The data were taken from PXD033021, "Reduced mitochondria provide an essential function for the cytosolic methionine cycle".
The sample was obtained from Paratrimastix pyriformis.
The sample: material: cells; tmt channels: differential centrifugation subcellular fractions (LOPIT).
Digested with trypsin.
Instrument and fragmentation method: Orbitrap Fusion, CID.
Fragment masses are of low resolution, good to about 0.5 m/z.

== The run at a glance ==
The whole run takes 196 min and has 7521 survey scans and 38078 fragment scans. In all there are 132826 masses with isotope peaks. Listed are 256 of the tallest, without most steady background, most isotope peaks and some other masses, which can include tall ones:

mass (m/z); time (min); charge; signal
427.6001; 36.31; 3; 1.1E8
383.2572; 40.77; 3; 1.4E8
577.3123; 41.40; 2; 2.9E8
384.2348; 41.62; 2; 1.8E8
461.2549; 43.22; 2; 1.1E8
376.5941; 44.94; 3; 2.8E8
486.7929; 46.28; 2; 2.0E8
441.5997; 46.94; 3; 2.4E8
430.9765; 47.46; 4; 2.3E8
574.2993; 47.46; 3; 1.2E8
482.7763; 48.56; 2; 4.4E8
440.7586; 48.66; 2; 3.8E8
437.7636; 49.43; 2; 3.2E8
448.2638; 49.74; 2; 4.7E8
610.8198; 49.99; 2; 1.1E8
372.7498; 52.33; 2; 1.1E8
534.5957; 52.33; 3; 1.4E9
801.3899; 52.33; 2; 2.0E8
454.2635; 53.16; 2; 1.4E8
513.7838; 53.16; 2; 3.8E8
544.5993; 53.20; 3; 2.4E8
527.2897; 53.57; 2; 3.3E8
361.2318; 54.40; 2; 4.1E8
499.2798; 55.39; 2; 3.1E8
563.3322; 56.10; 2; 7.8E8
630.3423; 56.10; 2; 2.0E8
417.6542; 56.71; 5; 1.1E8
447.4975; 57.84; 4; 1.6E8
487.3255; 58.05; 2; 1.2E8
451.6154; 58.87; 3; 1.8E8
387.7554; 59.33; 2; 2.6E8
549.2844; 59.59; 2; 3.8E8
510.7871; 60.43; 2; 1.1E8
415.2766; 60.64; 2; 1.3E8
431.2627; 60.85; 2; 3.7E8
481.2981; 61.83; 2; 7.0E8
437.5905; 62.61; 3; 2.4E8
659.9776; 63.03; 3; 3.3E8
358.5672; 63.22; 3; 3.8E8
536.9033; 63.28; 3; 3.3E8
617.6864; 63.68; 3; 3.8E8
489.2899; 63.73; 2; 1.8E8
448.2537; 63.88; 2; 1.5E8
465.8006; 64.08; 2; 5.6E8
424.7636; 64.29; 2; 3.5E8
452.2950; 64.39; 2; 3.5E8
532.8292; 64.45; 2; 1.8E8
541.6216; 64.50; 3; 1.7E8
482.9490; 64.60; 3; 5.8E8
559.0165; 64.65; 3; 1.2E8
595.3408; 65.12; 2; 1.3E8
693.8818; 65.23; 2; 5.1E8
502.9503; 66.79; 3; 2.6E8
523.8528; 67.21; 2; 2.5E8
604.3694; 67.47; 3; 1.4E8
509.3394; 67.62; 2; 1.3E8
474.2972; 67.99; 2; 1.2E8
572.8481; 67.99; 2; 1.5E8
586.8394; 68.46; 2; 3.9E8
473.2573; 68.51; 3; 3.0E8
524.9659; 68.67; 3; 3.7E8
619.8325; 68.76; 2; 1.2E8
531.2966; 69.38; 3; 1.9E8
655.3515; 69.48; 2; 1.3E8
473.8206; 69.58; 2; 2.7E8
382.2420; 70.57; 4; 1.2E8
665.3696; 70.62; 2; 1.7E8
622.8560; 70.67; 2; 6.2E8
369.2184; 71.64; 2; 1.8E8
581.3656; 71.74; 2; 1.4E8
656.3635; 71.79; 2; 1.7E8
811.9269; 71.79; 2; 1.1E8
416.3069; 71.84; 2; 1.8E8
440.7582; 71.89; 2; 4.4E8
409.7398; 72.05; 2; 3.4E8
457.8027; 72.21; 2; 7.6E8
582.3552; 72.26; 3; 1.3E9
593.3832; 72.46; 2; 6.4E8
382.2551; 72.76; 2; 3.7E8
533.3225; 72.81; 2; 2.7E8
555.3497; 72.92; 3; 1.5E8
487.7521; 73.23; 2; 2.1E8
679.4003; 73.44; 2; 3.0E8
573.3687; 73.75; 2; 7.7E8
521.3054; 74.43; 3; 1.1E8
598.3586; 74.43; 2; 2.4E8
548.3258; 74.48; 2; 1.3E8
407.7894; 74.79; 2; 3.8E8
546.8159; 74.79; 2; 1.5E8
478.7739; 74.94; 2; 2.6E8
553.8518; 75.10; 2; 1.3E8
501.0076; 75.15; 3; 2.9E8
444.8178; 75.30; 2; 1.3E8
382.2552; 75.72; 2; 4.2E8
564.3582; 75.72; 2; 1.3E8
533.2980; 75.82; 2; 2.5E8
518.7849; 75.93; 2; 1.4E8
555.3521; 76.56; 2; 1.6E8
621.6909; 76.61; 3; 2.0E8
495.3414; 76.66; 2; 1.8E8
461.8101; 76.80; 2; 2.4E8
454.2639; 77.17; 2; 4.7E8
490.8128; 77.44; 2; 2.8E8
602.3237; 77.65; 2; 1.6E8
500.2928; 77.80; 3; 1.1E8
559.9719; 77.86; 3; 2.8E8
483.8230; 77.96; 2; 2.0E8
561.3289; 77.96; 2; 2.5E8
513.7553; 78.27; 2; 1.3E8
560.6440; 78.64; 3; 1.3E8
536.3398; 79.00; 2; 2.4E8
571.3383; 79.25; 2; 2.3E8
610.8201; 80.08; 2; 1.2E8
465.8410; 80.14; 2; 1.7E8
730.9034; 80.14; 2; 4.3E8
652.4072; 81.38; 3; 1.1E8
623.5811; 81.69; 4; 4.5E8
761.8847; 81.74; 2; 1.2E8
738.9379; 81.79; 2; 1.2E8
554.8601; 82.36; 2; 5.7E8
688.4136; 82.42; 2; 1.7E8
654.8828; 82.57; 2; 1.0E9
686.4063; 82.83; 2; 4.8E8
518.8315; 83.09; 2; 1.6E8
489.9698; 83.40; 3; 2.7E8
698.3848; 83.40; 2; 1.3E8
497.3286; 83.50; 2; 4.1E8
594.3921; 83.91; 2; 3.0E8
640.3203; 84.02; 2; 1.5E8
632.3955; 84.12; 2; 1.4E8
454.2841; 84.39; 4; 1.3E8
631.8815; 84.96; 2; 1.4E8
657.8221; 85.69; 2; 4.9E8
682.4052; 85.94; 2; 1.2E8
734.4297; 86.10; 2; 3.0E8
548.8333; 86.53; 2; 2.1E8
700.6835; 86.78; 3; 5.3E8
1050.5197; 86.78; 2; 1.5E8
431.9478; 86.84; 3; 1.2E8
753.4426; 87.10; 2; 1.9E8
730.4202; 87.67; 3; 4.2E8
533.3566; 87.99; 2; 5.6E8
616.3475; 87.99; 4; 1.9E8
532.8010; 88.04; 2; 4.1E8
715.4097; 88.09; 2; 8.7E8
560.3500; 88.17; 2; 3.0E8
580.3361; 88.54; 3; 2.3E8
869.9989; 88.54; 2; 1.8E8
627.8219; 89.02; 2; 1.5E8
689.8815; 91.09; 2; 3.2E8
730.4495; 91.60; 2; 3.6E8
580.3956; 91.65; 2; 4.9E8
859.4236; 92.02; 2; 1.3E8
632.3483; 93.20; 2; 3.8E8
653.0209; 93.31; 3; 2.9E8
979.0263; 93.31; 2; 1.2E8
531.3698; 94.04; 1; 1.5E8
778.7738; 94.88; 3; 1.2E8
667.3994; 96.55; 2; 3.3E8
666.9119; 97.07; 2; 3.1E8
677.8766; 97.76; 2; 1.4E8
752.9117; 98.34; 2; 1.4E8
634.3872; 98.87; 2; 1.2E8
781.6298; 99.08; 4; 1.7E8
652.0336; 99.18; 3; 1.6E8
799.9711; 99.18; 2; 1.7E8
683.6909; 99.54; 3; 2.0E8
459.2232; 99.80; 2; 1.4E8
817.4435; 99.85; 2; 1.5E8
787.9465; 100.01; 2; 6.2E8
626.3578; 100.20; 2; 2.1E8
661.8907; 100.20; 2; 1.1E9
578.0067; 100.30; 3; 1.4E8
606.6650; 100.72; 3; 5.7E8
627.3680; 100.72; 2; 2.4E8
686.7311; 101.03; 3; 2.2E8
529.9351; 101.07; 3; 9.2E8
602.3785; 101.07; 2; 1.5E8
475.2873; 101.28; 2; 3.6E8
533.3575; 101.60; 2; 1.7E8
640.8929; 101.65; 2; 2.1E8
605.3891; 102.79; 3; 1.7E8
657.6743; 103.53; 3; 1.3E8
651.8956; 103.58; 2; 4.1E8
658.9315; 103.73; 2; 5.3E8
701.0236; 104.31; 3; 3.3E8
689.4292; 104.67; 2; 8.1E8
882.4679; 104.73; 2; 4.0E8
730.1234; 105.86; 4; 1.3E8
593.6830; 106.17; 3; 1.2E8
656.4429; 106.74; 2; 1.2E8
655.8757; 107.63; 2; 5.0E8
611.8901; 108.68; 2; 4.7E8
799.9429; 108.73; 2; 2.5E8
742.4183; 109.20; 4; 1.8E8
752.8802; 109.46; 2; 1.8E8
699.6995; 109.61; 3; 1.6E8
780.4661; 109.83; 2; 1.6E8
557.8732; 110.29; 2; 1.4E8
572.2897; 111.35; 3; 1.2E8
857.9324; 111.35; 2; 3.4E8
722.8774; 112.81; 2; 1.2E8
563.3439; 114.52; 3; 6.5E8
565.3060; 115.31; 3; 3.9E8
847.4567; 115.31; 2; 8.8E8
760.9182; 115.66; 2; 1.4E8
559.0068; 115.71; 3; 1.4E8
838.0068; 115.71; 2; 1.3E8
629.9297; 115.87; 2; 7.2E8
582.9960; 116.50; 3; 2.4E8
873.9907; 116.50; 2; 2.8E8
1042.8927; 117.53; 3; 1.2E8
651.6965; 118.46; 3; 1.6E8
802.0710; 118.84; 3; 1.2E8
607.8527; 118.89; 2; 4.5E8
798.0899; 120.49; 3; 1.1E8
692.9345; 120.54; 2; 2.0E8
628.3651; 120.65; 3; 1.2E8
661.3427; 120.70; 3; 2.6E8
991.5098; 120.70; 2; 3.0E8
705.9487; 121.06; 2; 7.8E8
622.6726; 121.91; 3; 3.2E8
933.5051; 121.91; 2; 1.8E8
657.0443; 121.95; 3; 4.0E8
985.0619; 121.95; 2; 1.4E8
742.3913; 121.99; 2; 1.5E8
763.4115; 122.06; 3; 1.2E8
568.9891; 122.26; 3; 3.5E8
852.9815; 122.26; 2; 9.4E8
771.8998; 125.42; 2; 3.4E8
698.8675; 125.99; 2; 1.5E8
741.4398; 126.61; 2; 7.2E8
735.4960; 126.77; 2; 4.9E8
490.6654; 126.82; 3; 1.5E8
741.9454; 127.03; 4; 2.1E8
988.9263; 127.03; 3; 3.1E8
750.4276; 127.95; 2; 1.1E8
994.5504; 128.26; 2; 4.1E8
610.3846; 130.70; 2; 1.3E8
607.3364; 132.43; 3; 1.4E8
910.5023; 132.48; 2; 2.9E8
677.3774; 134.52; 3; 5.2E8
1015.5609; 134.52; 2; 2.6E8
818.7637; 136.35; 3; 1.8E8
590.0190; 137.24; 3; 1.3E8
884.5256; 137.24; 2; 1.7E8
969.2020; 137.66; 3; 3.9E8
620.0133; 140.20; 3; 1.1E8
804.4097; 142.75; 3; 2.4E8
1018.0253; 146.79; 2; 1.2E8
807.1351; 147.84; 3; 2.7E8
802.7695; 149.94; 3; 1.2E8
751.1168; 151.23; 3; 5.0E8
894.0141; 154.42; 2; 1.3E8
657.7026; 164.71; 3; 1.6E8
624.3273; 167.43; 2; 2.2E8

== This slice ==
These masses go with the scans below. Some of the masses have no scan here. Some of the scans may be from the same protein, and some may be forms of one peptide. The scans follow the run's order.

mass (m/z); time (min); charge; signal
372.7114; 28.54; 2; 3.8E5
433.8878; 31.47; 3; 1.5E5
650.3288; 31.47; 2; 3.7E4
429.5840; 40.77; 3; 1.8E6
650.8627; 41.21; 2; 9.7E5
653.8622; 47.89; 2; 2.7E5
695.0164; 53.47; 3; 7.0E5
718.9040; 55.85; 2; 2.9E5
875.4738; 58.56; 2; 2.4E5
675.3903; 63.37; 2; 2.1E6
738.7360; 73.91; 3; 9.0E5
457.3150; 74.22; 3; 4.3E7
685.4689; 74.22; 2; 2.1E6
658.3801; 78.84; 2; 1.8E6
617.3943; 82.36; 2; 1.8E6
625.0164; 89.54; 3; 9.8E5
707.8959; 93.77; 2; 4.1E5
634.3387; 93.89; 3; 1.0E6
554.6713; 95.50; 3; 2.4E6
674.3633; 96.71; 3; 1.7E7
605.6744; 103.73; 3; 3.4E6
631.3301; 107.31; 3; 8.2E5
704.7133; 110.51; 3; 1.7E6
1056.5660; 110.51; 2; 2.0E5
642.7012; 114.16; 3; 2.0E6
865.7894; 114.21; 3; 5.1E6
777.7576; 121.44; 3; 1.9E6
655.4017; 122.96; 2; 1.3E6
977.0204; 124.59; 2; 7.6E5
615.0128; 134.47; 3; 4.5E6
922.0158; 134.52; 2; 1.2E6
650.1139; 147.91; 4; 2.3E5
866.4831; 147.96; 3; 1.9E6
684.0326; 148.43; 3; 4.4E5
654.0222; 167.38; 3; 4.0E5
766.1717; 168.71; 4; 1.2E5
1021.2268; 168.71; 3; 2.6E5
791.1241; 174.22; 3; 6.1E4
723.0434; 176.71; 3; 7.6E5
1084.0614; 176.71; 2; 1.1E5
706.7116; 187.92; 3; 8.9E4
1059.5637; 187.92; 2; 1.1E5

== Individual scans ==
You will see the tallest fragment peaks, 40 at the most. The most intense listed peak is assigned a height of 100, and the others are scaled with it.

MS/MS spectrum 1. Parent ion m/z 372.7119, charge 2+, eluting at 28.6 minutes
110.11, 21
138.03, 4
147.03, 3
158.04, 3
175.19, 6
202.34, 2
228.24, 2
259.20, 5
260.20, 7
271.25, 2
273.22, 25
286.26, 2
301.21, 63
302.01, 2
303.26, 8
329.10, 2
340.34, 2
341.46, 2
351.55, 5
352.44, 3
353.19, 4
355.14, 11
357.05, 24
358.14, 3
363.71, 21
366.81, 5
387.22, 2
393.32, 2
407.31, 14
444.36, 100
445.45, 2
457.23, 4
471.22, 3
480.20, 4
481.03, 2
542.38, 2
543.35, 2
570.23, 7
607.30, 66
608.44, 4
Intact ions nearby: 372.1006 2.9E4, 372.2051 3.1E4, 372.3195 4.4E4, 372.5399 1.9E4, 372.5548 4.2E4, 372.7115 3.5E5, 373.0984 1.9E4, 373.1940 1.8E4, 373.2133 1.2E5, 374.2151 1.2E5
Plausible peptides: no reliable match

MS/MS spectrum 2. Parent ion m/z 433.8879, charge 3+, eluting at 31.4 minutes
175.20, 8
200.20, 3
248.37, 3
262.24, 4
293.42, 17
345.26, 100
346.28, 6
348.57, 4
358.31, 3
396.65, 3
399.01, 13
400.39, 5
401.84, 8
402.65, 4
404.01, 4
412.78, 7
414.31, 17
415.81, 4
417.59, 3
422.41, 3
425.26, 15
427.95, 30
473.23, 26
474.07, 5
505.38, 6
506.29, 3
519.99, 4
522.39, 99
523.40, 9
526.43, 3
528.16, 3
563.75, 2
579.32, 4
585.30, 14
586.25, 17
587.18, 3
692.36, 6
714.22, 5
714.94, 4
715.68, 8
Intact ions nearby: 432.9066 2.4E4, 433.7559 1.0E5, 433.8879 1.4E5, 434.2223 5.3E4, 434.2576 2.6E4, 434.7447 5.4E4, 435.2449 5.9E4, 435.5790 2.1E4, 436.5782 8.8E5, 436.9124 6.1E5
Plausible peptides: {"(tmt)-QDLEGEHSR": "very strong"}
From: Uncharacterized protein (PAPYR_5296, A0ABQ8UHS0)
Fragment ions:
427.95,precursor-H2O+++
473.23,b2
414.31,y7++
293.42,y5++
586.25,b3
585.30,y5
399.01,y3
175.20,y1
474.07,b2 13C
714.22,y6
262.24,y2
587.18,b3 13C
528.16,y4

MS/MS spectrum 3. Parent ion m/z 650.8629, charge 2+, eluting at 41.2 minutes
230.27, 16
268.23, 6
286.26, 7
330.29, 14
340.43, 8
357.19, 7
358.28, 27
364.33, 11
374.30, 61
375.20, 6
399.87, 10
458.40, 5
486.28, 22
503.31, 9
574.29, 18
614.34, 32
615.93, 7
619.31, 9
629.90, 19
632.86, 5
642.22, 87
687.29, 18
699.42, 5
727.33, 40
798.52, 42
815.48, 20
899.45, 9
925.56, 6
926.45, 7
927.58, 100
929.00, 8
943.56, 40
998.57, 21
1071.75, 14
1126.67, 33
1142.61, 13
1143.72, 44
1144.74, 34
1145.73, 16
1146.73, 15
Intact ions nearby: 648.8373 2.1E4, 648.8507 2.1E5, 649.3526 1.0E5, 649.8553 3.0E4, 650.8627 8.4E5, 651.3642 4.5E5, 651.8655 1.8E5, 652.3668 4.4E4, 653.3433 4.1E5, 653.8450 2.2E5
Plausible peptides: {"(tmt)-QQQLAEAQR": "very strong"}
From: Uncharacterized protein (PAPYR_5296, A0ABQ8UHS0)
Fragment ions:
927.58,b6
642.22,precursor-H2O++
374.30,y3
798.52,b5
943.56,y8
727.33,b4
1126.67,b8
614.34,b3
358.28,b1
486.28,b2
998.57,b7
815.48,y7
687.29,y6
574.29,y5
330.29,a1
503.31,y4
926.45,y8-NH3
357.19,y3-NH3
286.26,y2-NH3
375.20,y3 13C
925.56,y8-H2O
458.40,a2
699.42,a4

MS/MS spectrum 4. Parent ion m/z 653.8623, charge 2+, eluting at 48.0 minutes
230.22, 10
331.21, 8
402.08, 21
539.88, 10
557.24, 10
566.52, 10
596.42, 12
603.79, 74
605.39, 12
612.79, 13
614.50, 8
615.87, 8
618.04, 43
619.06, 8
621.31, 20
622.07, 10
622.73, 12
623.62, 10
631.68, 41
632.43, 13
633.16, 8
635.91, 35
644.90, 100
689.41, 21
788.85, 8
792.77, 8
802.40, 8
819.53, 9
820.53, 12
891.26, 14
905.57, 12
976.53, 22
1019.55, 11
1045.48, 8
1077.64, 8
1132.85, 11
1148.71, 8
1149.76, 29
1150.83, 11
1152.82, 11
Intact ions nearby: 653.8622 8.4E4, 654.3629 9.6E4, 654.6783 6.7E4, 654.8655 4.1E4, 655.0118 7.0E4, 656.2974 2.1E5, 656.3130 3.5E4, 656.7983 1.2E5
Plausible peptides: {"(tmt)-TASETTAQLR": "very strong"}
From: Uncharacterized protein (PAPYR_5296, A0ABQ8UHS0)
Fragment ions:
644.90,precursor-H2O++
618.04,b4
976.53,y9
689.41,y6
402.08,b2
891.26,b7
820.53,b6
905.57,y8
1019.55,b8
1132.85,b9
802.40,b6-H2O
619.06,b4 13C
331.21,b1

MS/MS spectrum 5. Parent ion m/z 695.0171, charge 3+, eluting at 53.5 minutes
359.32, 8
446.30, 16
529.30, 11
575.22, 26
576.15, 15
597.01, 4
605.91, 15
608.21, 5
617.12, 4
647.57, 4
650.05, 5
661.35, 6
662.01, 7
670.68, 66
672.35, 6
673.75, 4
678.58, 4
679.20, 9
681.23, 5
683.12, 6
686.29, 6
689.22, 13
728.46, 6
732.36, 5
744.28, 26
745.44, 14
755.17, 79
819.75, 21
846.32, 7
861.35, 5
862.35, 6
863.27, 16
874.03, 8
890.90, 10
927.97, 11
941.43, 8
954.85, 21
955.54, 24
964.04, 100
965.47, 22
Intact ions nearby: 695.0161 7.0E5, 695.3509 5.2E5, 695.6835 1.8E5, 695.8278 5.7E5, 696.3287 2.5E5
Plausible peptides: {"(tmt)-EAAQDEYK(tmt)DEAAER": "strong"}
From: MJ1316 RNA cyclic group end recognition domain-containing protein (PAPYR_4145, A0ABQ8UPW9)
Fragment ions:
755.17,b9++
670.68,y9++
744.28,b5
575.22,y5
819.75,b10++
954.85,b13++
863.27,y13++
446.30,y4
605.91,y8++
745.44,b5 13C
689.22,precursor-H2O+++
890.90,b12++
359.32,b1
672.35,y6-H2O

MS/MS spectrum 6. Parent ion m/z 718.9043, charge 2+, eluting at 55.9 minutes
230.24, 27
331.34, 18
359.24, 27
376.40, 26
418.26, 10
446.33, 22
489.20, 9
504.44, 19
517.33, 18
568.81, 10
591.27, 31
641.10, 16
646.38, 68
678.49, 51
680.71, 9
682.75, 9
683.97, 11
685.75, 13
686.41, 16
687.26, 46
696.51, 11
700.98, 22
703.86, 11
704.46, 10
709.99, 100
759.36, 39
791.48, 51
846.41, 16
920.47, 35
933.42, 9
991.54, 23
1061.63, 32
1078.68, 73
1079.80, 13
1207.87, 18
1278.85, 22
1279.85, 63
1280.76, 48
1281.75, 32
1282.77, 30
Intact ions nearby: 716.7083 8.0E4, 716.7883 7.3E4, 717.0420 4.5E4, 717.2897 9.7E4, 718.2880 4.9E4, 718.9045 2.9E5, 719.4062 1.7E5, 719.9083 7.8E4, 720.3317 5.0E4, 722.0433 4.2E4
Plausible peptides: {"(tmt)-ESAELSSQK(tmt)": "very strong"}
From: Uncharacterized protein (PAPYR_5296, A0ABQ8UHS0)
Fragment ions:
709.99,precursor-H2O++
1078.68,y8
646.38,b4
678.49,y4
791.48,y5
759.36,b5
920.47,y6
1061.63,b8
591.27,y3
359.24,b1
376.40,y1
991.54,y7
446.33,b2
504.44,y2
517.33,b3
331.34,a1
846.41,b6
1079.80,y8 13C
418.26,a2
933.42,b7
489.20,a3

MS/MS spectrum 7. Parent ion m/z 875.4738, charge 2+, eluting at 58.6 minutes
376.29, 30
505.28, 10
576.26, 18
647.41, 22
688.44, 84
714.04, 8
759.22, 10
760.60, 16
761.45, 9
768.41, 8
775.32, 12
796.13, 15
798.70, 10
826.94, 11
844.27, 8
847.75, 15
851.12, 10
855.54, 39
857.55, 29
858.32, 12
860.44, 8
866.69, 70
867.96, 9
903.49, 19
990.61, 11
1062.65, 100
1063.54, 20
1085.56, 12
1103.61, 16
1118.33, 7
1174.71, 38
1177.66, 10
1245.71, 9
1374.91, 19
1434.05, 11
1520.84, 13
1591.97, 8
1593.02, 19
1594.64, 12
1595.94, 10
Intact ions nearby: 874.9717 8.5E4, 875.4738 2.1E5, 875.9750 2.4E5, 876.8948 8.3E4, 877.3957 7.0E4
Plausible peptides: {"(tmt)-SQQDSQSLAAEK(tmt)": "very strong"}
From: Uncharacterized protein (PAPYR_5296, A0ABQ8UHS0)
Fragment ions:
1062.65,y8
688.44,b4
866.69,precursor-H2O++
1174.71,b9
376.29,y1
647.41,y4
1063.54,y8 13C
1374.91,b11
903.49,b6
576.26,y3
1103.61,b8
760.60,y5
847.75,y6
1085.56,b8-H2O
775.32,b5
1434.05,y11
990.61,b7
505.28,y2
1177.66,y9
761.45,y5 13C
1245.71,b10

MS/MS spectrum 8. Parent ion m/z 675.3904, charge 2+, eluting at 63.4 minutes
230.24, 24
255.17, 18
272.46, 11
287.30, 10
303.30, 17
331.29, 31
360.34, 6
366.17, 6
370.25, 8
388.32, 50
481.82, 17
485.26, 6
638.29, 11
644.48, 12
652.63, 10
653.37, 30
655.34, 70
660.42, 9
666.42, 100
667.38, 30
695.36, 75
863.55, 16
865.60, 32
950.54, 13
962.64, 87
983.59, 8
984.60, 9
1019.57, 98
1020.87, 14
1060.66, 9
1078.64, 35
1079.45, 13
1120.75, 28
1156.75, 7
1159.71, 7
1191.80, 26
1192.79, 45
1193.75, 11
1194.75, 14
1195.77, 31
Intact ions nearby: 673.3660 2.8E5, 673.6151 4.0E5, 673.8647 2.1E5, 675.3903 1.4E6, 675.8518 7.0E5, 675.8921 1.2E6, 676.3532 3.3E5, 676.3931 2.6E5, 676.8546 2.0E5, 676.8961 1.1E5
Plausible peptides: {"(tmt)-TGPPLPASQPR": "very strong"}
From: Protein kinase domain-containing protein (PAPYR_3633, A0ABQ8UM37)
Fragment ions:
666.42,precursor-H2O++
1019.57,y10
962.64,y9
695.36,b5
655.34,y6
388.32,b2
1078.64,b9
865.60,y8
331.29,b1
255.17,y2-NH3
303.30,a1
481.82,y9++
863.55,b7
950.54,b8
1079.45,b9 13C
638.29,y6-NH3
1060.66,b9-H2O
370.25,b2-H2O
485.26,b3
360.34,a2

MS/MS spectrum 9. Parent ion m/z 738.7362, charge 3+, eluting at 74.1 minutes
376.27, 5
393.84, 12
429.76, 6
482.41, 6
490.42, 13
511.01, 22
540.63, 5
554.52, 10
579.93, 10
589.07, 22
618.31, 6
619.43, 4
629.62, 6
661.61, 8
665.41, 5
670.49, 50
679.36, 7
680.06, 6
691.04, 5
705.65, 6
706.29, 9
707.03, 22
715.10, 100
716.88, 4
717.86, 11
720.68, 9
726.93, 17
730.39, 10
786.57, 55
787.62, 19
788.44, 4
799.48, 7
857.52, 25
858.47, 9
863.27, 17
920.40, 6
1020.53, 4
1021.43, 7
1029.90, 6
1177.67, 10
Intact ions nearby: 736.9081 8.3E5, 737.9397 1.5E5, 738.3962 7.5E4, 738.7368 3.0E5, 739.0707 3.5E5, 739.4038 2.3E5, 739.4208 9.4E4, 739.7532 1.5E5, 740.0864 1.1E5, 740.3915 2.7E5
Plausible peptides: {"(tmt)-TAPPPAAAGGSSYAPAGAGGK(tmt)": "strong"}
From: Protein kinase domain-containing protein (PAPYR_3633, A0ABQ8UM37)
Fragment ions:
715.10,b14++
786.57,y7
670.49,b13-H2O++
857.52,y8
589.07,b12-H2O++ or y11-H2O++
511.01,b10++ or y9++
787.62,y7 13C
863.27,b18++
490.42,y3
393.84,y7++
554.52,y10++ or b11++
1177.67,y11-NH3
679.36,b13++
618.31,y5
376.27,y1

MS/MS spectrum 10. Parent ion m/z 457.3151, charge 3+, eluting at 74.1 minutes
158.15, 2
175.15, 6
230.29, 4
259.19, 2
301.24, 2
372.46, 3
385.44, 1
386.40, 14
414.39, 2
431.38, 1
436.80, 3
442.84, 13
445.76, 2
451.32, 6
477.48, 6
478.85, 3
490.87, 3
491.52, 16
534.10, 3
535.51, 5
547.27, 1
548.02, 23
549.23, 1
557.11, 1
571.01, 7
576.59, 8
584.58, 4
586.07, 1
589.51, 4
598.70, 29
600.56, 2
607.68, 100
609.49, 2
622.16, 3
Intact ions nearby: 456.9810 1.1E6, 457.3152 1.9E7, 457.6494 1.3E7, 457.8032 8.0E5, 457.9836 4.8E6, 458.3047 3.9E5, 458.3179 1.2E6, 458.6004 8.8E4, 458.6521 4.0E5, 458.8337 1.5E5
Plausible peptides: {"(tmt)-AIK(tmt)PILTR": "strong"}
From: RNA helicase (PAPYR_2619, A0ABQ8UPS0)
Fragment ions:
598.70,b7++
548.02,b6++
491.52,b5++
386.40,b3++ or a2
175.15,y1
535.51,y7++
478.85,y6++
301.24,b1

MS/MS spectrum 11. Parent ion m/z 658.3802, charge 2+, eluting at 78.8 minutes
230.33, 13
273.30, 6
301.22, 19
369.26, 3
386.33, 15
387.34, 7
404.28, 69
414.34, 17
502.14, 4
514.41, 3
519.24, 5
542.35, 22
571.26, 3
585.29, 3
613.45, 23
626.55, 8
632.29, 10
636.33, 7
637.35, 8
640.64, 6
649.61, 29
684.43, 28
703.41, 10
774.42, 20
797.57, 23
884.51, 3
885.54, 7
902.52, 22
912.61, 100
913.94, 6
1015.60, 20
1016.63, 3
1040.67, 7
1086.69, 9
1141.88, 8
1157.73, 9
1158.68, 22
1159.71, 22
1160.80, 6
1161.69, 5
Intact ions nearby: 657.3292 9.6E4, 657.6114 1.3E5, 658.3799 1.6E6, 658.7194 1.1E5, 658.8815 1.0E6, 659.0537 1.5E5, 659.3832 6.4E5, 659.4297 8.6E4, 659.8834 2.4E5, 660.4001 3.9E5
Plausible peptides: {"(tmt)-ALQAALDQTR": "very strong"}
From: Uncharacterized protein (PAPYR_5296, A0ABQ8UHS0)
Fragment ions:
912.61,b7
404.28,y3
649.61,precursor-H2O++
684.43,b5
613.45,b4
797.57,b6
542.35,b3
902.52,y8
774.42,y7
1015.60,y9
301.22,b1
414.34,b2
386.33,a2
703.41,y6
632.29,y5
1040.67,b8
885.54,y8-NH3
273.30,a1
519.24,y4
514.41,a3
884.51,y8-H2O
585.29,a4
1016.63,y9 13C

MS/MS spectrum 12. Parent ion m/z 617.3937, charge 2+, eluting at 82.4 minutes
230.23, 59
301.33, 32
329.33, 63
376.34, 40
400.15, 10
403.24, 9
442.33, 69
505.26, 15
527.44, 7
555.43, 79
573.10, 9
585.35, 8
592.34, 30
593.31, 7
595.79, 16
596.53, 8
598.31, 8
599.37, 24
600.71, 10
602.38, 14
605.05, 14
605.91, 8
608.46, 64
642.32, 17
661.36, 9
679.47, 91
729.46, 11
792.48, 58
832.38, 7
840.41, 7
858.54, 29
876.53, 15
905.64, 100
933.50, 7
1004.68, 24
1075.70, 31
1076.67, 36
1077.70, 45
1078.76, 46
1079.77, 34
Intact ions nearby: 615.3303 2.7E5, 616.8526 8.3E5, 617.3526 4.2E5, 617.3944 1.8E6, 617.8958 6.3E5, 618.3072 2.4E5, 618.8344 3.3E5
Plausible peptides: {"(tmt)-VLLSSEK(tmt)": "very strong"}
From: General vesicular transport factor (PAPYR_4692, A0ABQ8UJJ9)
Fragment ions:
905.64,y6
679.47,y4
555.43,b3
442.33,b2
608.46,precursor-H2O++
329.33,b1
792.48,y5
376.34,y1
301.33,a1
592.34,y3
858.54,b6
642.32,b4
505.26,y2
729.46,b5
661.36,y4-H2O
840.41,b6-H2O
527.44,a3
593.31,y3 13C

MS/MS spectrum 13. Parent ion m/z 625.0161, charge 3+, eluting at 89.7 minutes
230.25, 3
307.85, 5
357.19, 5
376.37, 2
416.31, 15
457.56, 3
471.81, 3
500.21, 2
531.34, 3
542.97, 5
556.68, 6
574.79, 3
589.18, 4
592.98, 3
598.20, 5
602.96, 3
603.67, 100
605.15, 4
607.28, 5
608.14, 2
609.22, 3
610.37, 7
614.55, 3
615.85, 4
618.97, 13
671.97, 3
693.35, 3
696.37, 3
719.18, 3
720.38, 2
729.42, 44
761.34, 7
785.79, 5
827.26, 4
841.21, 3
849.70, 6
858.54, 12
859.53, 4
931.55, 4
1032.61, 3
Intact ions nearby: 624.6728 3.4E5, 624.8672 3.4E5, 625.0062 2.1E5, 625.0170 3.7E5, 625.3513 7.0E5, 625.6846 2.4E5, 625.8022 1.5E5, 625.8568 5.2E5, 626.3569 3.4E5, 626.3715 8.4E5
Plausible peptides: {"(tmt)-LRDQVTGLTEDLQR": "very strong"}
From: Uncharacterized protein (PAPYR_5296, A0ABQ8UHS0)
Fragment ions:
729.42,b11++
416.31,y3
618.97,precursor-H2O+++
761.34,y6
307.85,b3++
931.55,y8
1032.61,y9
614.55,b3
531.34,y4
671.97,b10++
471.81,b6++

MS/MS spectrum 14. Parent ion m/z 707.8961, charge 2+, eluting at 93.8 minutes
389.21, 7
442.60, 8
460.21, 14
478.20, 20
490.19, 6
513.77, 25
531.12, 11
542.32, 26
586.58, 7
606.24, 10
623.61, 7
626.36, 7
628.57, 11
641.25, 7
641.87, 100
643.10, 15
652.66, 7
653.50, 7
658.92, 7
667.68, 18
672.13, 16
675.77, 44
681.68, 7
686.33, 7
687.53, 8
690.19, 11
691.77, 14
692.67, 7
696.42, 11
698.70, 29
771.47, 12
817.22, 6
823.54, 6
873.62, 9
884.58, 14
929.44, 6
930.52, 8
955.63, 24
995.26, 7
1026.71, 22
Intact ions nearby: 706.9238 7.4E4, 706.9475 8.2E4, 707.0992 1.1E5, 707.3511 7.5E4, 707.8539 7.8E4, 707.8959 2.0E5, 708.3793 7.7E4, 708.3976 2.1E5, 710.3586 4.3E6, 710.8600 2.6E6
Plausible peptides: {"(tmt)-AQITQLAAGQAN": "very strong"}
From: Uncharacterized protein (PAPYR_5296, A0ABQ8UHS0)
Fragment ions:
542.32,b3
955.63,b7
1026.71,b8
460.21,y5
884.58,b6
771.47,b5
531.12,y6
389.21,y4

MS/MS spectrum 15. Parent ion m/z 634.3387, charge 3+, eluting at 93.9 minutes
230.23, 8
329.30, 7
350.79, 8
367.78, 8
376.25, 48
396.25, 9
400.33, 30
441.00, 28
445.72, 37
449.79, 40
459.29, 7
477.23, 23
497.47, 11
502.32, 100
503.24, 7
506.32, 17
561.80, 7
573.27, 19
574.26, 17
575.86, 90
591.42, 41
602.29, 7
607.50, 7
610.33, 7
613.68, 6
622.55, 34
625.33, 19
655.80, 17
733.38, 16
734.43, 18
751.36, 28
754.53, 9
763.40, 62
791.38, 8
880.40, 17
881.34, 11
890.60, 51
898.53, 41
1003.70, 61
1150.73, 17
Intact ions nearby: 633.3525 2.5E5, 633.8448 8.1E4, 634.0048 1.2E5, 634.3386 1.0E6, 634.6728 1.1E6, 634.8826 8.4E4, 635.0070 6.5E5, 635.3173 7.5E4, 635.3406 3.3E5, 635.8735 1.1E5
Plausible peptides: {"(tmt)-SVSQC(cam)VIFC(cam)NTK(tmt)": "very strong"}
From: RNA helicase (PAPYR_2619, A0ABQ8UPS0)
Fragment ions:
502.32,b7++
575.86,b8++
763.40,b11++
1003.70,b7
890.60,b6
376.25,y1
898.53,y5
591.42,y3
449.79,y5++
445.72,b6++
751.36,y4
477.23,y2
573.27,y3-H2O
734.43,y4-NH3 or y10-H2O++
655.80,b9++
506.32,y6++
1150.73,b8
880.40,y5-H2O
733.38,y4-H2O
881.34,y5-H2O 13C
497.47,y6-H2O++
754.53,b11-H2O++
396.25,b5++
791.38,b5
459.29,y2-H2O

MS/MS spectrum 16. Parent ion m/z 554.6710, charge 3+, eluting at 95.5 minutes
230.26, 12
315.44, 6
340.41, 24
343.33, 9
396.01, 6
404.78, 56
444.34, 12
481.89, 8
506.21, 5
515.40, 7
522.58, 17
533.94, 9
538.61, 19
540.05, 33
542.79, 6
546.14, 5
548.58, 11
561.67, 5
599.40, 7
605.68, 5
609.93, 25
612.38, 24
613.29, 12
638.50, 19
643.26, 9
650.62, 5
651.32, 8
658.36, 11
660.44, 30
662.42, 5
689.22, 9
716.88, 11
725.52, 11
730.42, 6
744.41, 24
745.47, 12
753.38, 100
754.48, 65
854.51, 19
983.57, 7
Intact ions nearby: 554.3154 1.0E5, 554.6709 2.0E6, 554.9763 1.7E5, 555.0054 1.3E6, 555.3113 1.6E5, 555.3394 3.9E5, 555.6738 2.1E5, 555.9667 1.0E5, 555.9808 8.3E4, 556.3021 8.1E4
Plausible peptides: {"(tmt)-ITPALEEFK(tmt)R": "very strong"}
From: tRNA pseudouridine synthase A (PAPYR_9914, A0ABQ8U9Z4)
Fragment ions:
404.78,y4++
660.44,y9++
609.93,y8++
340.41,y3++
612.38,b4
744.41,b9++
854.51,b6
444.34,b2
613.29,b4 13C
725.52,b5
343.33,b1
651.32,y9-H2O++
983.57,b7
515.40,y2-NH3
561.67,y7++
662.42,y3-NH3

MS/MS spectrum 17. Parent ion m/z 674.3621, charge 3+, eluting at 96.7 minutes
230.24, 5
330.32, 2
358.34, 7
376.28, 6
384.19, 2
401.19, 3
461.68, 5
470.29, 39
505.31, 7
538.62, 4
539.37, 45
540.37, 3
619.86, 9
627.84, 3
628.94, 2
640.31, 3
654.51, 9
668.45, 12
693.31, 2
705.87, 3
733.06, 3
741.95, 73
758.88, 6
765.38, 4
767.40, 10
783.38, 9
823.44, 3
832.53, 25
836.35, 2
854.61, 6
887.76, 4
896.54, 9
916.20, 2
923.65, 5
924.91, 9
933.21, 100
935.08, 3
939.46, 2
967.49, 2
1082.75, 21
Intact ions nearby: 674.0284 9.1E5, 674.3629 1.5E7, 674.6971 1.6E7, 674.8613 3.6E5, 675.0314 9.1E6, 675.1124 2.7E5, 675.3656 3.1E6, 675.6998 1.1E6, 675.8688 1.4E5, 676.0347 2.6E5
Plausible peptides: {"(tmt)-QFYVSLDREDYK(tmt)": "very strong"}
From: RNA helicase (PAPYR_2619, A0ABQ8UPS0)
Fragment ions:
741.95,b10++
539.37,y2
470.29,y5++
832.53,y11++
1082.75,b7
668.45,b3
767.40,b4
619.86,b8++
654.51,y3
783.38,y4
505.31,b2
376.28,y1
758.88,y10++
854.61,b5
765.38,y4-H2O
540.37,y2 13C
733.06,b10-H2O++
640.31,a3
627.84,y8++
330.32,a1
939.46,y5
967.49,b6

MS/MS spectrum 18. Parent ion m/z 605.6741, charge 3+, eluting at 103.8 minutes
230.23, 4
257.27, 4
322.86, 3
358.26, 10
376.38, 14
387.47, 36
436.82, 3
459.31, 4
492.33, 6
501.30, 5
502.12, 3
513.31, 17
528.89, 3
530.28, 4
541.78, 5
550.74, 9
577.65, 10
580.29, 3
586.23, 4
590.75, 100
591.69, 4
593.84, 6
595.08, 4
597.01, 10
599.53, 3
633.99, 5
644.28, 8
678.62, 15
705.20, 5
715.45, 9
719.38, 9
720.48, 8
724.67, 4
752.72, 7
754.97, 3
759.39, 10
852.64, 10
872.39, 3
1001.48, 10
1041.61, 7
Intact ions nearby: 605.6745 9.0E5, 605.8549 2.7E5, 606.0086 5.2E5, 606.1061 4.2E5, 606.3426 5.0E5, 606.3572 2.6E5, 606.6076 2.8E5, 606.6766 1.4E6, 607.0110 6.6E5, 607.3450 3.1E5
Plausible peptides: {"(tmt)-TIEGELEVAMHK(tmt)": "very strong"}
From: tRNA pseudouridine synthase A (PAPYR_9914, A0ABQ8U9Z4)
Fragment ions:
513.31,y2
376.38,y1
1001.48,b7
759.39,b5
358.26,y1-H2O or y4++
715.45,y4
550.74,b8++
644.28,y3
492.33,b7-H2O++
541.78,b8-H2O++
501.30,b7++
257.27,y2++
586.23,b9++
436.82,b6++
528.89,y7++
322.86,y3++
872.39,b6

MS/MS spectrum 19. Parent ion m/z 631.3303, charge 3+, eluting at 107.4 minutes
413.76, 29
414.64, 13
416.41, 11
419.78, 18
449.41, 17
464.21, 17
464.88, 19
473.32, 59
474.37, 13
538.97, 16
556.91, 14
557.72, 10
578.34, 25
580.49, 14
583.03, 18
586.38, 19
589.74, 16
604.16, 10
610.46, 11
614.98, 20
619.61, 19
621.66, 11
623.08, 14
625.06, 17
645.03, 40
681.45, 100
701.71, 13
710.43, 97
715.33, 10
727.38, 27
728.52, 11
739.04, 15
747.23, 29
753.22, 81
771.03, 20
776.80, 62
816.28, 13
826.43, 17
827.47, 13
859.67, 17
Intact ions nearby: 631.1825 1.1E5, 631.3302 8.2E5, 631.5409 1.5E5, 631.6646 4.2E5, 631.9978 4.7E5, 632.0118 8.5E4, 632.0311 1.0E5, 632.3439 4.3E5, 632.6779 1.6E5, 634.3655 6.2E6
Plausible peptides: {"(tmt)-ANEAATSAMTELGQLR": "very strong"}
From: Uncharacterized protein (PAPYR_5296, A0ABQ8UHS0)
Fragment ions:
710.43,b12++
473.32,y4
645.03,b11-H2O++
586.38,y5
859.67,b15++
538.97,b9++
739.04,b13++
816.28,y7
416.41,y3
604.16,y11++
715.33,y6

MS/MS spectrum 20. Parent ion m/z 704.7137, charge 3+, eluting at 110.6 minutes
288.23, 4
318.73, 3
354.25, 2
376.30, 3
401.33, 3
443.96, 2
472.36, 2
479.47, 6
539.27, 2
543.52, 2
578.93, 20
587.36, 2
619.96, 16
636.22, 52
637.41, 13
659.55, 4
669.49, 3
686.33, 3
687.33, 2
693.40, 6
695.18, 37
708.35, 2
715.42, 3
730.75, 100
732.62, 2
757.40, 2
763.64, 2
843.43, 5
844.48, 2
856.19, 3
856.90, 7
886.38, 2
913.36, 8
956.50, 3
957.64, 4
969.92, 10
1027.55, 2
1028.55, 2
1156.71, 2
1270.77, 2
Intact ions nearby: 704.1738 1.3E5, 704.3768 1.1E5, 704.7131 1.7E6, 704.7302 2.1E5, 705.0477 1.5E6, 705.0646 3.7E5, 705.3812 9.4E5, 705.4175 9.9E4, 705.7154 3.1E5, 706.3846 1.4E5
Plausible peptides: {"(tmt)-ANEAAAEAQAIQQDALLR": "strong"}
From: Uncharacterized protein (PAPYR_5296, A0ABQ8UHS0)
Fragment ions:
969.92,b17++
913.36,b16++
856.90,b15++
843.43,y7
957.64,b8
288.23,y2
686.33,b5
401.33,y3
715.42,y6
956.50,y8
587.36,y5
844.48,y7 13C
687.33,b5 13C
472.36,y4
757.40,b6
1027.55,y9

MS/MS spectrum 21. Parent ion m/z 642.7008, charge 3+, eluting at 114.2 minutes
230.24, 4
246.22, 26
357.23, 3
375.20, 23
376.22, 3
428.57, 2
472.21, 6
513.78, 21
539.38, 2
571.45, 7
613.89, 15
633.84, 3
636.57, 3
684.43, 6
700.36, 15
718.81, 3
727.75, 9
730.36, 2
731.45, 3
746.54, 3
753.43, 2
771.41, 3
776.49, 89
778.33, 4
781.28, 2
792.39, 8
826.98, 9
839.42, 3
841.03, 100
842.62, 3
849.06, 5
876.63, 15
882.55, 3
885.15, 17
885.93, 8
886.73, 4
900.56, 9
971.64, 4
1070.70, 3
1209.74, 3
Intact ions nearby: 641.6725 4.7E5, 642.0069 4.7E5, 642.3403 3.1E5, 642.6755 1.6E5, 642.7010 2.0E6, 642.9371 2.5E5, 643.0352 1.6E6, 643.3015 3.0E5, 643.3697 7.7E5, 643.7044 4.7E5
Plausible peptides: {"(tmt)-IEVLSEAVRPLDEAR": "very strong"}
From: TRAF-type domain-containing protein (PAPYR_11366, A0ABQ8U5P1)
Fragment ions:
841.03,b13++
776.49,b12++
246.22,y2
375.20,y3
513.78,y9++
613.89,b9++
700.36,y6
876.63,b14++
900.56,b6
727.75,y13++
792.39,y14++
571.45,b3
684.43,b4
971.64,b7
771.41,b5
882.55,b6-H2O
357.23,y3-H2O
839.42,y7-NH3
376.22,y3 13C
1070.70,b8
1209.74,b9-NH3
753.43,b5-H2O

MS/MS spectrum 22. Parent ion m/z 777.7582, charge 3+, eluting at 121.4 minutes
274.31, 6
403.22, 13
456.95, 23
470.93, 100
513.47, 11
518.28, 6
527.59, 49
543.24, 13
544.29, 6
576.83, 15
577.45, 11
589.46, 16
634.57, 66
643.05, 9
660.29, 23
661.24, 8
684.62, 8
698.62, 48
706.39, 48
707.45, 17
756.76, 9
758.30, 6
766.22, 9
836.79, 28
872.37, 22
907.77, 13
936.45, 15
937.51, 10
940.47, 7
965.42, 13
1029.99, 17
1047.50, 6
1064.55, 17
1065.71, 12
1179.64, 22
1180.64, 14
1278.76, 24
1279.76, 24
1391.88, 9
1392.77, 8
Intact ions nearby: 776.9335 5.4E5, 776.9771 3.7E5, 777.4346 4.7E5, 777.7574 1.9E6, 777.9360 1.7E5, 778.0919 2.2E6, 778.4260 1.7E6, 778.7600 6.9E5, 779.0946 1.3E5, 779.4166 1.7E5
Plausible peptides: {"(tmt)-TVIYPHIVDQYLAADEVR": "very strong"}
From: tRNA pseudouridine synthase A (PAPYR_9914, A0ABQ8U9Z4)
Fragment ions:
470.93,b6++
634.57,b9++
527.59,b7++
706.39,b4
698.62,b10++
836.79,b12++
1279.76,y11 13C
1278.76,y11
660.29,y6
1179.64,y10
872.37,b13++
1029.99,b16++
707.45,b4 13C
1064.55,y9
589.46,y5
936.45,y8
576.83,b8++
1180.64,y10 13C
965.42,b15++
907.77,b14++
403.22,y3
1065.71,y9 13C
937.51,y8 13C
661.24,y6 13C
940.47,b6
1047.50,y9-NH3
274.31,y2
518.28,y4

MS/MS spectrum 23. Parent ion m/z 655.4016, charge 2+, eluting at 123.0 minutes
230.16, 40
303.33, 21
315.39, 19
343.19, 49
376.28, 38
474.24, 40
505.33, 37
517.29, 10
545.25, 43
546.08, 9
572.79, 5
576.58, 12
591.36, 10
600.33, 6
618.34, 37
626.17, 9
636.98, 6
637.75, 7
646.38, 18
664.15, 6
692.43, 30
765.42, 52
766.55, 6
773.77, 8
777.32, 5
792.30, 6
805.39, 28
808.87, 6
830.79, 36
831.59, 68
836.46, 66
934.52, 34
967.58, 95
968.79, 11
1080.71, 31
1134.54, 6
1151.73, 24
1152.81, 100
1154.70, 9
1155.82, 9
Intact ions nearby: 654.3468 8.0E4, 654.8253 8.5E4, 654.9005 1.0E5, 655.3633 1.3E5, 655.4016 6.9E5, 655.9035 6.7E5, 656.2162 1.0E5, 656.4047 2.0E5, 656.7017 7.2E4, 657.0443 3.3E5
Plausible peptides: {"(tmt)-LMAFLEK(tmt)": "very strong"}
From: General vesicular transport factor (PAPYR_4692, A0ABQ8UJJ9)
Fragment ions:
967.58,y6
836.46,y5
765.42,y4
343.19,b1
545.25,b3
474.24,b2
376.28,y1
618.34,y3
505.33,y2
934.52,b6
692.43,b4
805.39,b5
646.38,precursor-H2O++
517.29,a3
546.08,b3 13C
766.55,y4 13C
600.33,y3-H2O

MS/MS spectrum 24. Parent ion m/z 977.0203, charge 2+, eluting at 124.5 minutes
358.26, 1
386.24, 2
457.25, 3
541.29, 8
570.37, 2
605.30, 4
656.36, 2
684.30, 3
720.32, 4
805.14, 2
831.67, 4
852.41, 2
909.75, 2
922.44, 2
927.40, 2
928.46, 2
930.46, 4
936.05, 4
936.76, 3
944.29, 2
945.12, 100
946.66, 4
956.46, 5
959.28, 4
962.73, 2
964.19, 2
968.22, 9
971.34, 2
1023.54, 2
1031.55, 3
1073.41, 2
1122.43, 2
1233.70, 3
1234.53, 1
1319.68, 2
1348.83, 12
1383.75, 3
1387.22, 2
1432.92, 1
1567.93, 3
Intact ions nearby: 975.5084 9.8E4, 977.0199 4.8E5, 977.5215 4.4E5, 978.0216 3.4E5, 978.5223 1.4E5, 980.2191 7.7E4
Plausible peptides: {"(tmt)-GVAINFVTSDDVAM(ox)LR": "very strong"}
From: RNA helicase (PAPYR_2619, A0ABQ8UPS0)
Fragment ions:
1348.83,b11
968.22,precursor-H2O++
720.32,y6
831.67,b6
930.46,b7
605.30,y5
1567.93,y14
1383.75,y12
457.25,b3
1031.55,b8
684.30,b5
1233.70,b10
1023.54,y9
570.37,b4
656.36,a5
1122.43,y10
386.24,b2
1234.53,b10 13C
358.26,a2

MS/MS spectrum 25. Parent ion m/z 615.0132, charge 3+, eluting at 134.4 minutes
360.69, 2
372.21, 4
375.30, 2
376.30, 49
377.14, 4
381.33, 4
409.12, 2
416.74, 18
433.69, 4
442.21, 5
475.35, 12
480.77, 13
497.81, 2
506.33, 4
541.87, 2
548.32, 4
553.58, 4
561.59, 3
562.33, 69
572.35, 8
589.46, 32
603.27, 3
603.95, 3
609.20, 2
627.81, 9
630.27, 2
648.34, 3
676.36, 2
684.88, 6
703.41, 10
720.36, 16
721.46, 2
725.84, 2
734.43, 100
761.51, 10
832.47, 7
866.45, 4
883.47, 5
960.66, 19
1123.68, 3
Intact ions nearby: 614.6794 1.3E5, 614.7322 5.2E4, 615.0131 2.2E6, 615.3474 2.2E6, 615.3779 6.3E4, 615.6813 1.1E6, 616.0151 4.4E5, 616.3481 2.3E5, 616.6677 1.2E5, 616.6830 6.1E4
Plausible peptides: {"(tmt)-VMSTLAQYMNVK(tmt)": "very strong"}
From: RNA helicase (PAPYR_2619, A0ABQ8UPS0)
Fragment ions:
734.43,b11++
562.33,b8++
376.30,y1
589.46,y3
960.66,b7
416.74,b6++
720.36,y4
480.77,b7++
475.35,y2
761.51,b5
703.41,y4-NH3
627.81,b9++
572.35,y3-NH3
832.47,b6
684.88,b10++
883.47,y5
866.45,y5-NH3
377.14,y1 13C
506.33,y6++
1123.68,b8
648.34,b4
721.46,y4 13C

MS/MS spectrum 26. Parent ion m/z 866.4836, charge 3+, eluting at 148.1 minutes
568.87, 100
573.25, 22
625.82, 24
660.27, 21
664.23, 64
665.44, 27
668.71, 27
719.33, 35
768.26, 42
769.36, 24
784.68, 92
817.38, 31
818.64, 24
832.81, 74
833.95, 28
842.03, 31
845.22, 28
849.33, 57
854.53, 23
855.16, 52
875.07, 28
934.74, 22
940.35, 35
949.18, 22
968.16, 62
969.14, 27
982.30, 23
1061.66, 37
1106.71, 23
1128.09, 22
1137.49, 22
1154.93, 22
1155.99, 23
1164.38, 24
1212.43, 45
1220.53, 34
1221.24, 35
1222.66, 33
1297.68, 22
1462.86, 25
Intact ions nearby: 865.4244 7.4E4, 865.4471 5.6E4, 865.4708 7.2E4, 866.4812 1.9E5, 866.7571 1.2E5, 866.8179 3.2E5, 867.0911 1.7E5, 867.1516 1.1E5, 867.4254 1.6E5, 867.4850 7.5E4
Plausible peptides: {"(tmt)-DGFDK(tmt)DLSSLQTIGFLNLR": "very strong"}
From: C2 domain-containing protein (PAPYR_10211, A0ABQ8UBG2)
Fragment ions:
568.87,b6++
832.81,b11++ or y7
664.23,b4
1212.43,b18++
1061.66,y9
719.33,y6
940.35,b13++
668.71,b8++
625.82,b7++
1155.99,b17++

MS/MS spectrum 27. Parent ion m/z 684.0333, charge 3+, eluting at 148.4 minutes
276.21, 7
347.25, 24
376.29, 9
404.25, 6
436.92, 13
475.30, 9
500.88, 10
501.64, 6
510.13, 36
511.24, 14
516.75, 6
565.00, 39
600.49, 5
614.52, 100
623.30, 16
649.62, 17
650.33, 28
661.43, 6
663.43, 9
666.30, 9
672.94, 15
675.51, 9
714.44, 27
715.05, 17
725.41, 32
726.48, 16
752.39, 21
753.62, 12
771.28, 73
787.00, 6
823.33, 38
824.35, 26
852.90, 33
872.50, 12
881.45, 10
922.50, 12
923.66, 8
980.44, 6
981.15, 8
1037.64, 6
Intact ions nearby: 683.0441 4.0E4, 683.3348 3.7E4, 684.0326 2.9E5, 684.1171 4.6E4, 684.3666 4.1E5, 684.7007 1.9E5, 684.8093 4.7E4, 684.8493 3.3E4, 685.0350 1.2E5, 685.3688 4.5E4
Plausible peptides: {"(tmt)-ALDPVFQQVAEIYGDR": "very strong"}
From: Thioredoxin domain-containing protein (PAPYR_5003, A0ABQ8UNB3)
Fragment ions:
614.52,b9++
771.28,b12++
565.00,b8++
823.33,y7
510.13,y4
852.90,b13++
725.41,b5
650.33,b10++
714.44,b11++
824.35,y7 13C
347.25,y3
752.39,y6
623.30,y5
726.48,b5 13C
511.24,y4 13C
436.92,b6++
872.50,b6
922.50,y8
881.45,b14++
500.88,b7++
663.43,y11++
923.66,y8 13C
516.75,y9-H2O++

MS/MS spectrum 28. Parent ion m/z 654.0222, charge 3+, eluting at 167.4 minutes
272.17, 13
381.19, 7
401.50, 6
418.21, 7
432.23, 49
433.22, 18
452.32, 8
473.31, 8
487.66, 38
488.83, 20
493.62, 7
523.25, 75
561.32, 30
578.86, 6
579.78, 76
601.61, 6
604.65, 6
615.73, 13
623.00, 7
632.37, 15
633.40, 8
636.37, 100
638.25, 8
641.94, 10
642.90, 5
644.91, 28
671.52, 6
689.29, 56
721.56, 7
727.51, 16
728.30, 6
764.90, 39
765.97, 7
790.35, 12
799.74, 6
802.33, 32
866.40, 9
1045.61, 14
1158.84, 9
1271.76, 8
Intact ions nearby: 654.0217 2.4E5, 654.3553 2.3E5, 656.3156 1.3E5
Plausible peptides: {"(tmt)-DLFGQLAALIQEC(cam)PR": "very strong"}
From: DNA polymerase II subunit 2 (PAPYR_1440, A0ABQ8UXY4)
Fragment ions:
636.37,b10++
579.78,b9++
523.25,b8++
689.29,y5
432.23,y3
764.90,b12++
487.66,b7++
802.33,y6
561.32,y4
433.22,y3 13C
1045.61,b8
272.17,y2
790.35,b5
1158.84,b9
1271.76,b10
452.32,b6++
493.62,y8++

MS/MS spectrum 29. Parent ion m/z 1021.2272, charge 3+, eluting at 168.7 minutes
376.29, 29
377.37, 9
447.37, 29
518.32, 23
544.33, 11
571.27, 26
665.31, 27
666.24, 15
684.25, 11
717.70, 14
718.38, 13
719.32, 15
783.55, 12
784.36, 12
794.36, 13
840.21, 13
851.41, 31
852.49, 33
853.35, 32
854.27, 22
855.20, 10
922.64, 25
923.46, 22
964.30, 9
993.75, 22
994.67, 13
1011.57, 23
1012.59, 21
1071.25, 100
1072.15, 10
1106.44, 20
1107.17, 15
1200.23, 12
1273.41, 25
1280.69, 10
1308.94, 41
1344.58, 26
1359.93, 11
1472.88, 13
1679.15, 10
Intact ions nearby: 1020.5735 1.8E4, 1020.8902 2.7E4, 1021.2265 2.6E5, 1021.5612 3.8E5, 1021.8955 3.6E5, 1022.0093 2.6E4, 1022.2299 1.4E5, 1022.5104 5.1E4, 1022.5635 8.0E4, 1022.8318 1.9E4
Plausible peptides: {"(tmt)-QADPLVSAPTATALLFDQAAGEFAAK(tmt)": "very strong"}
From: Protein kinase domain-containing protein (PAPYR_3633, A0ABQ8UM37)
Fragment ions:
851.41,y6
447.37,y2
376.29,y1
665.31,y4
922.64,y7
1011.57,b8
518.32,y3
993.75,y8
1106.44,b20++
666.24,y4 13C
840.21,b15++
794.36,y5
994.67,y8 13C
783.55,b14++
544.33,b3
1679.15,b15
1280.69,b11
377.37,y1 13C

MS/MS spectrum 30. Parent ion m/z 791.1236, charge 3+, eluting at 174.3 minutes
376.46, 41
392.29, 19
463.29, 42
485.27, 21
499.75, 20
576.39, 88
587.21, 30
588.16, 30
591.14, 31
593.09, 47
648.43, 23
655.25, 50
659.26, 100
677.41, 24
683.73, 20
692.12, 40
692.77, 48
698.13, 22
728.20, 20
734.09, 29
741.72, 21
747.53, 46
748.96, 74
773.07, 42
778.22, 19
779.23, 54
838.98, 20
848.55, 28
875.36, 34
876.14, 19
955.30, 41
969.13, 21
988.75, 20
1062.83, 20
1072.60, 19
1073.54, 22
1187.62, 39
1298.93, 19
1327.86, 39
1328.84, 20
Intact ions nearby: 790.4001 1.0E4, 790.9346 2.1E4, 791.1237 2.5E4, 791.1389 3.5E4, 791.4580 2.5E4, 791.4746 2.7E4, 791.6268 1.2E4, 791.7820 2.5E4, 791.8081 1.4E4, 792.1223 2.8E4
Plausible peptides: {"(tmt)-GLLDVLMTDPVLSPDISK(tmt)": "strong"}
From: Separase (PAPYR_9945, A0ABQ8UCN3)
Fragment ions:
576.39,y3
748.96,b12++
692.77,b11++
593.09,y9++
463.29,y2
955.30,b16++
1187.62,b9
875.36,y6
485.27,a3
1072.60,b8

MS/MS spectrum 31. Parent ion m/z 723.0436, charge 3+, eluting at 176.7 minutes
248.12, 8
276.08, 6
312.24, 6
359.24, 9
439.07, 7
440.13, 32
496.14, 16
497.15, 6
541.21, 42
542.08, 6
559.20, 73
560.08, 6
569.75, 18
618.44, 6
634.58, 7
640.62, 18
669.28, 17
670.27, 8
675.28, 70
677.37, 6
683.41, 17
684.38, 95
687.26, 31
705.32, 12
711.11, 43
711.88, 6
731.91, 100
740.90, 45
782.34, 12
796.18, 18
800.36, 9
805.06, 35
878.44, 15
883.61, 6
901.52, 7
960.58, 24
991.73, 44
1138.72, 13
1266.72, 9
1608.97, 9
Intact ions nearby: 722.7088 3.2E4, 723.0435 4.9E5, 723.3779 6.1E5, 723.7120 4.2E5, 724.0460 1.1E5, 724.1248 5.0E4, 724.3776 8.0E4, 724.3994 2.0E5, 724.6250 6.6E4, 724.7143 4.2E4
Plausible peptides: {"(tmt)-DQIYEIFQTLQPDVQT": "very strong"}
From: RNA helicase (PAPYR_2619, A0ABQ8UPS0)
Fragment ions:
731.91,b10-H2O++
684.38,b9++
559.20,y5
675.28,b9-H2O++
740.90,b10++
991.73,b6
805.06,b11++
687.26,y6
960.58,b14++
796.18,b11-H2O++
669.28,y6-H2O
878.44,b5
1138.72,b7
782.34,y7-H2O or y13-H2O++
1266.72,b8
1608.97,b11
800.36,y7
248.12,y2
901.52,y8
560.08,y5 13C
883.61,y8-H2O

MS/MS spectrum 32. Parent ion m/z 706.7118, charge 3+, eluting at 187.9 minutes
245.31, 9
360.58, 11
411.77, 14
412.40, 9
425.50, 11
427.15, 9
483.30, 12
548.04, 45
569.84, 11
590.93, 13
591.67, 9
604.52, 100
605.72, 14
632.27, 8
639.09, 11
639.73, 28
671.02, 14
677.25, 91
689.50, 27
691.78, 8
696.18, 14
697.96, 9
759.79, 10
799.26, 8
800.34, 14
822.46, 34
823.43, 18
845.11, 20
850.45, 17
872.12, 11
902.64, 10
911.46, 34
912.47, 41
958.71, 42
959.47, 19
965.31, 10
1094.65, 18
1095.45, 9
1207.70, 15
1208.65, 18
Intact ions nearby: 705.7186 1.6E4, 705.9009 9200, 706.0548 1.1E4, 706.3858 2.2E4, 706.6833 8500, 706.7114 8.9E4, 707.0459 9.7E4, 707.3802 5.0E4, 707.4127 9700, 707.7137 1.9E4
Plausible peptides: {"(tmt)-YNTEIDELPVDVANLLA": "strong"}
From: RNA helicase (PAPYR_2619, A0ABQ8UPS0)
Fragment ions:
604.52,b8++
548.04,b7++
958.71,b15++
822.46,a5
911.46,y9
845.11,b13++
1094.65,b7
850.45,b5
1207.70,b8
483.30,y5-H2O or b6++
759.79,b11++

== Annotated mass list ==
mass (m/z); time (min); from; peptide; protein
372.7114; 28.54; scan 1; no label; -
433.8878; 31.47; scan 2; (tmt)-QDLEGEHSR; Uncharacterized protein (A0ABQ8UHS0)
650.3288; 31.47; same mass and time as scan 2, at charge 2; (tmt)-QDLEGEHSR; Uncharacterized protein (A0ABQ8UHS0)
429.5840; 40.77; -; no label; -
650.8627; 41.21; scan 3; (tmt)-QQQLAEAQR; Uncharacterized protein (A0ABQ8UHS0)
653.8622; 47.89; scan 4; (tmt)-TASETTAQLR; Uncharacterized protein (A0ABQ8UHS0)
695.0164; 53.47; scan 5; (tmt)-EAAQDEYK(tmt)DEAAER; MJ1316 RNA cyclic group end recognition domain-containing protein (A0ABQ8UPW9)
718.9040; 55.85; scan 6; (tmt)-ESAELSSQK(tmt); Uncharacterized protein (A0ABQ8UHS0)
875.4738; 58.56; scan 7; (tmt)-SQQDSQSLAAEK(tmt); Uncharacterized protein (A0ABQ8UHS0)
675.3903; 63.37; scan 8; (tmt)-TGPPLPASQPR; Protein kinase domain-containing protein (A0ABQ8UM37)
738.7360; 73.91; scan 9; (tmt)-TAPPPAAAGGSSYAPAGAGGK(tmt); Protein kinase domain-containing protein (A0ABQ8UM37)
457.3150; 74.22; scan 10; (tmt)-AIK(tmt)PILTR; RNA helicase (A0ABQ8UPS0)
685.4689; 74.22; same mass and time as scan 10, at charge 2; (tmt)-AIK(tmt)PILTR; RNA helicase (A0ABQ8UPS0)
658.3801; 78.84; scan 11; (tmt)-ALQAALDQTR; Uncharacterized protein (A0ABQ8UHS0)
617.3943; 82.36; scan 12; (tmt)-VLLSSEK(tmt); General vesicular transport factor (A0ABQ8UJJ9)
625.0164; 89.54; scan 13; (tmt)-LRDQVTGLTEDLQR; Uncharacterized protein (A0ABQ8UHS0)
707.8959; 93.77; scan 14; (tmt)-AQITQLAAGQAN; Uncharacterized protein (A0ABQ8UHS0)
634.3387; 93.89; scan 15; (tmt)-SVSQC(cam)VIFC(cam)NTK(tmt); RNA helicase (A0ABQ8UPS0)
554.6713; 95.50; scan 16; (tmt)-ITPALEEFK(tmt)R; tRNA pseudouridine synthase A (A0ABQ8U9Z4)
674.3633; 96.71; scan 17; (tmt)-QFYVSLDREDYK(tmt); RNA helicase (A0ABQ8UPS0)
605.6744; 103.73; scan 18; (tmt)-TIEGELEVAMHK(tmt); tRNA pseudouridine synthase A (A0ABQ8U9Z4)
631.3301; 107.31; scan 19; (tmt)-ANEAATSAMTELGQLR; Uncharacterized protein (A0ABQ8UHS0)
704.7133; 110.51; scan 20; (tmt)-ANEAAAEAQAIQQDALLR; Uncharacterized protein (A0ABQ8UHS0)
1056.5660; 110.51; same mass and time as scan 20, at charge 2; (tmt)-ANEAAAEAQAIQQDALLR; Uncharacterized protein (A0ABQ8UHS0)
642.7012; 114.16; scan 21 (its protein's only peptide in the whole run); (tmt)-IEVLSEAVRPLDEAR; TRAF-type domain-containing protein (A0ABQ8U5P1) (rests on one peptide)
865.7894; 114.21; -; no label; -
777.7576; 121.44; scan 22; (tmt)-TVIYPHIVDQYLAADEVR; tRNA pseudouridine synthase A (A0ABQ8U9Z4)
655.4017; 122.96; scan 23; (tmt)-LMAFLEK(tmt); General vesicular transport factor (A0ABQ8UJJ9)
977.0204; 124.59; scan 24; (tmt)-GVAINFVTSDDVAM(ox)LR; RNA helicase (A0ABQ8UPS0)
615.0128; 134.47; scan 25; (tmt)-VMSTLAQYMNVK(tmt); RNA helicase (A0ABQ8UPS0)
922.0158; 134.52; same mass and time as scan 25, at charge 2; (tmt)-VMSTLAQYMNVK(tmt); RNA helicase (A0ABQ8UPS0)
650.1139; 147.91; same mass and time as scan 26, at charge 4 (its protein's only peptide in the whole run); (tmt)-DGFDK(tmt)DLSSLQTIGFLNLR; C2 domain-containing protein (A0ABQ8UBG2) (rests on one peptide)
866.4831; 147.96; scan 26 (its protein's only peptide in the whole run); (tmt)-DGFDK(tmt)DLSSLQTIGFLNLR; C2 domain-containing protein (A0ABQ8UBG2) (rests on one peptide)
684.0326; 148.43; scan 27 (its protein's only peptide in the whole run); (tmt)-ALDPVFQQVAEIYGDR; Thioredoxin domain-containing protein (A0ABQ8UNB3) (rests on one peptide)
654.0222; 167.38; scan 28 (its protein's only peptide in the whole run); (tmt)-DLFGQLAALIQEC(cam)PR; DNA polymerase II subunit 2 (A0ABQ8UXY4) (rests on one peptide)
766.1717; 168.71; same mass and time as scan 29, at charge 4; (tmt)-QADPLVSAPTATALLFDQAAGEFAAK(tmt); Protein kinase domain-containing protein (A0ABQ8UM37)
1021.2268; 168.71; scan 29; (tmt)-QADPLVSAPTATALLFDQAAGEFAAK(tmt); Protein kinase domain-containing protein (A0ABQ8UM37)
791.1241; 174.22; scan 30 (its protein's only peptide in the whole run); (tmt)-GLLDVLMTDPVLSPDISK(tmt); Separase (A0ABQ8UCN3) (rests on one peptide)
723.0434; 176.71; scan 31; (tmt)-DQIYEIFQTLQPDVQT; RNA helicase (A0ABQ8UPS0)
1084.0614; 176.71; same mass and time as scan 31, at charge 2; (tmt)-DQIYEIFQTLQPDVQT; RNA helicase (A0ABQ8UPS0)
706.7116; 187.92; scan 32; (tmt)-YNTEIDELPVDVANLLA; RNA helicase (A0ABQ8UPS0)
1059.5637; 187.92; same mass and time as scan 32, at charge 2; (tmt)-YNTEIDELPVDVANLLA; RNA helicase (A0ABQ8UPS0)

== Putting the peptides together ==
- Scans 2, 3, 4, 6, 7, 11, 13, 14, 19 and 20: 10 peptides of Uncharacterized protein (PAPYR_5296, A0ABQ8UHS0). These scans cover residues 583-591, 628-643, 772-781, 808-821, 931-939, 1452-1461, 1773-1781, 1892-1909, 1973-1984 and 2214-2225 of its 2769 residues.
- Scans 8, 9 and 29: 3 peptides of Protein kinase domain-containing protein (PAPYR_3633, A0ABQ8UM37). These scans cover residues 262-272, 505-530 and 561-581 of its 4056 residues.
- Scans 10, 15, 17, 24, 25, 31 and 32: 7 peptides of RNA helicase (PAPYR_2619, A0ABQ8UPS0). These scans cover residues 64-71, 121-132, 196-211, 250-261, 273-284, 372-387 and 393-409 of its 409 residues.
- Scans 12 and 23: 2 peptides of General vesicular transport factor (PAPYR_4692, A0ABQ8UJJ9). These scans cover residues 231-237 and 362-368 of its 1008 residues.
- Scans 16, 18 and 22: 3 peptides of tRNA pseudouridine synthase A (PAPYR_9914, A0ABQ8U9Z4). These scans cover residues 53-64 and 491-518 of its 573 residues.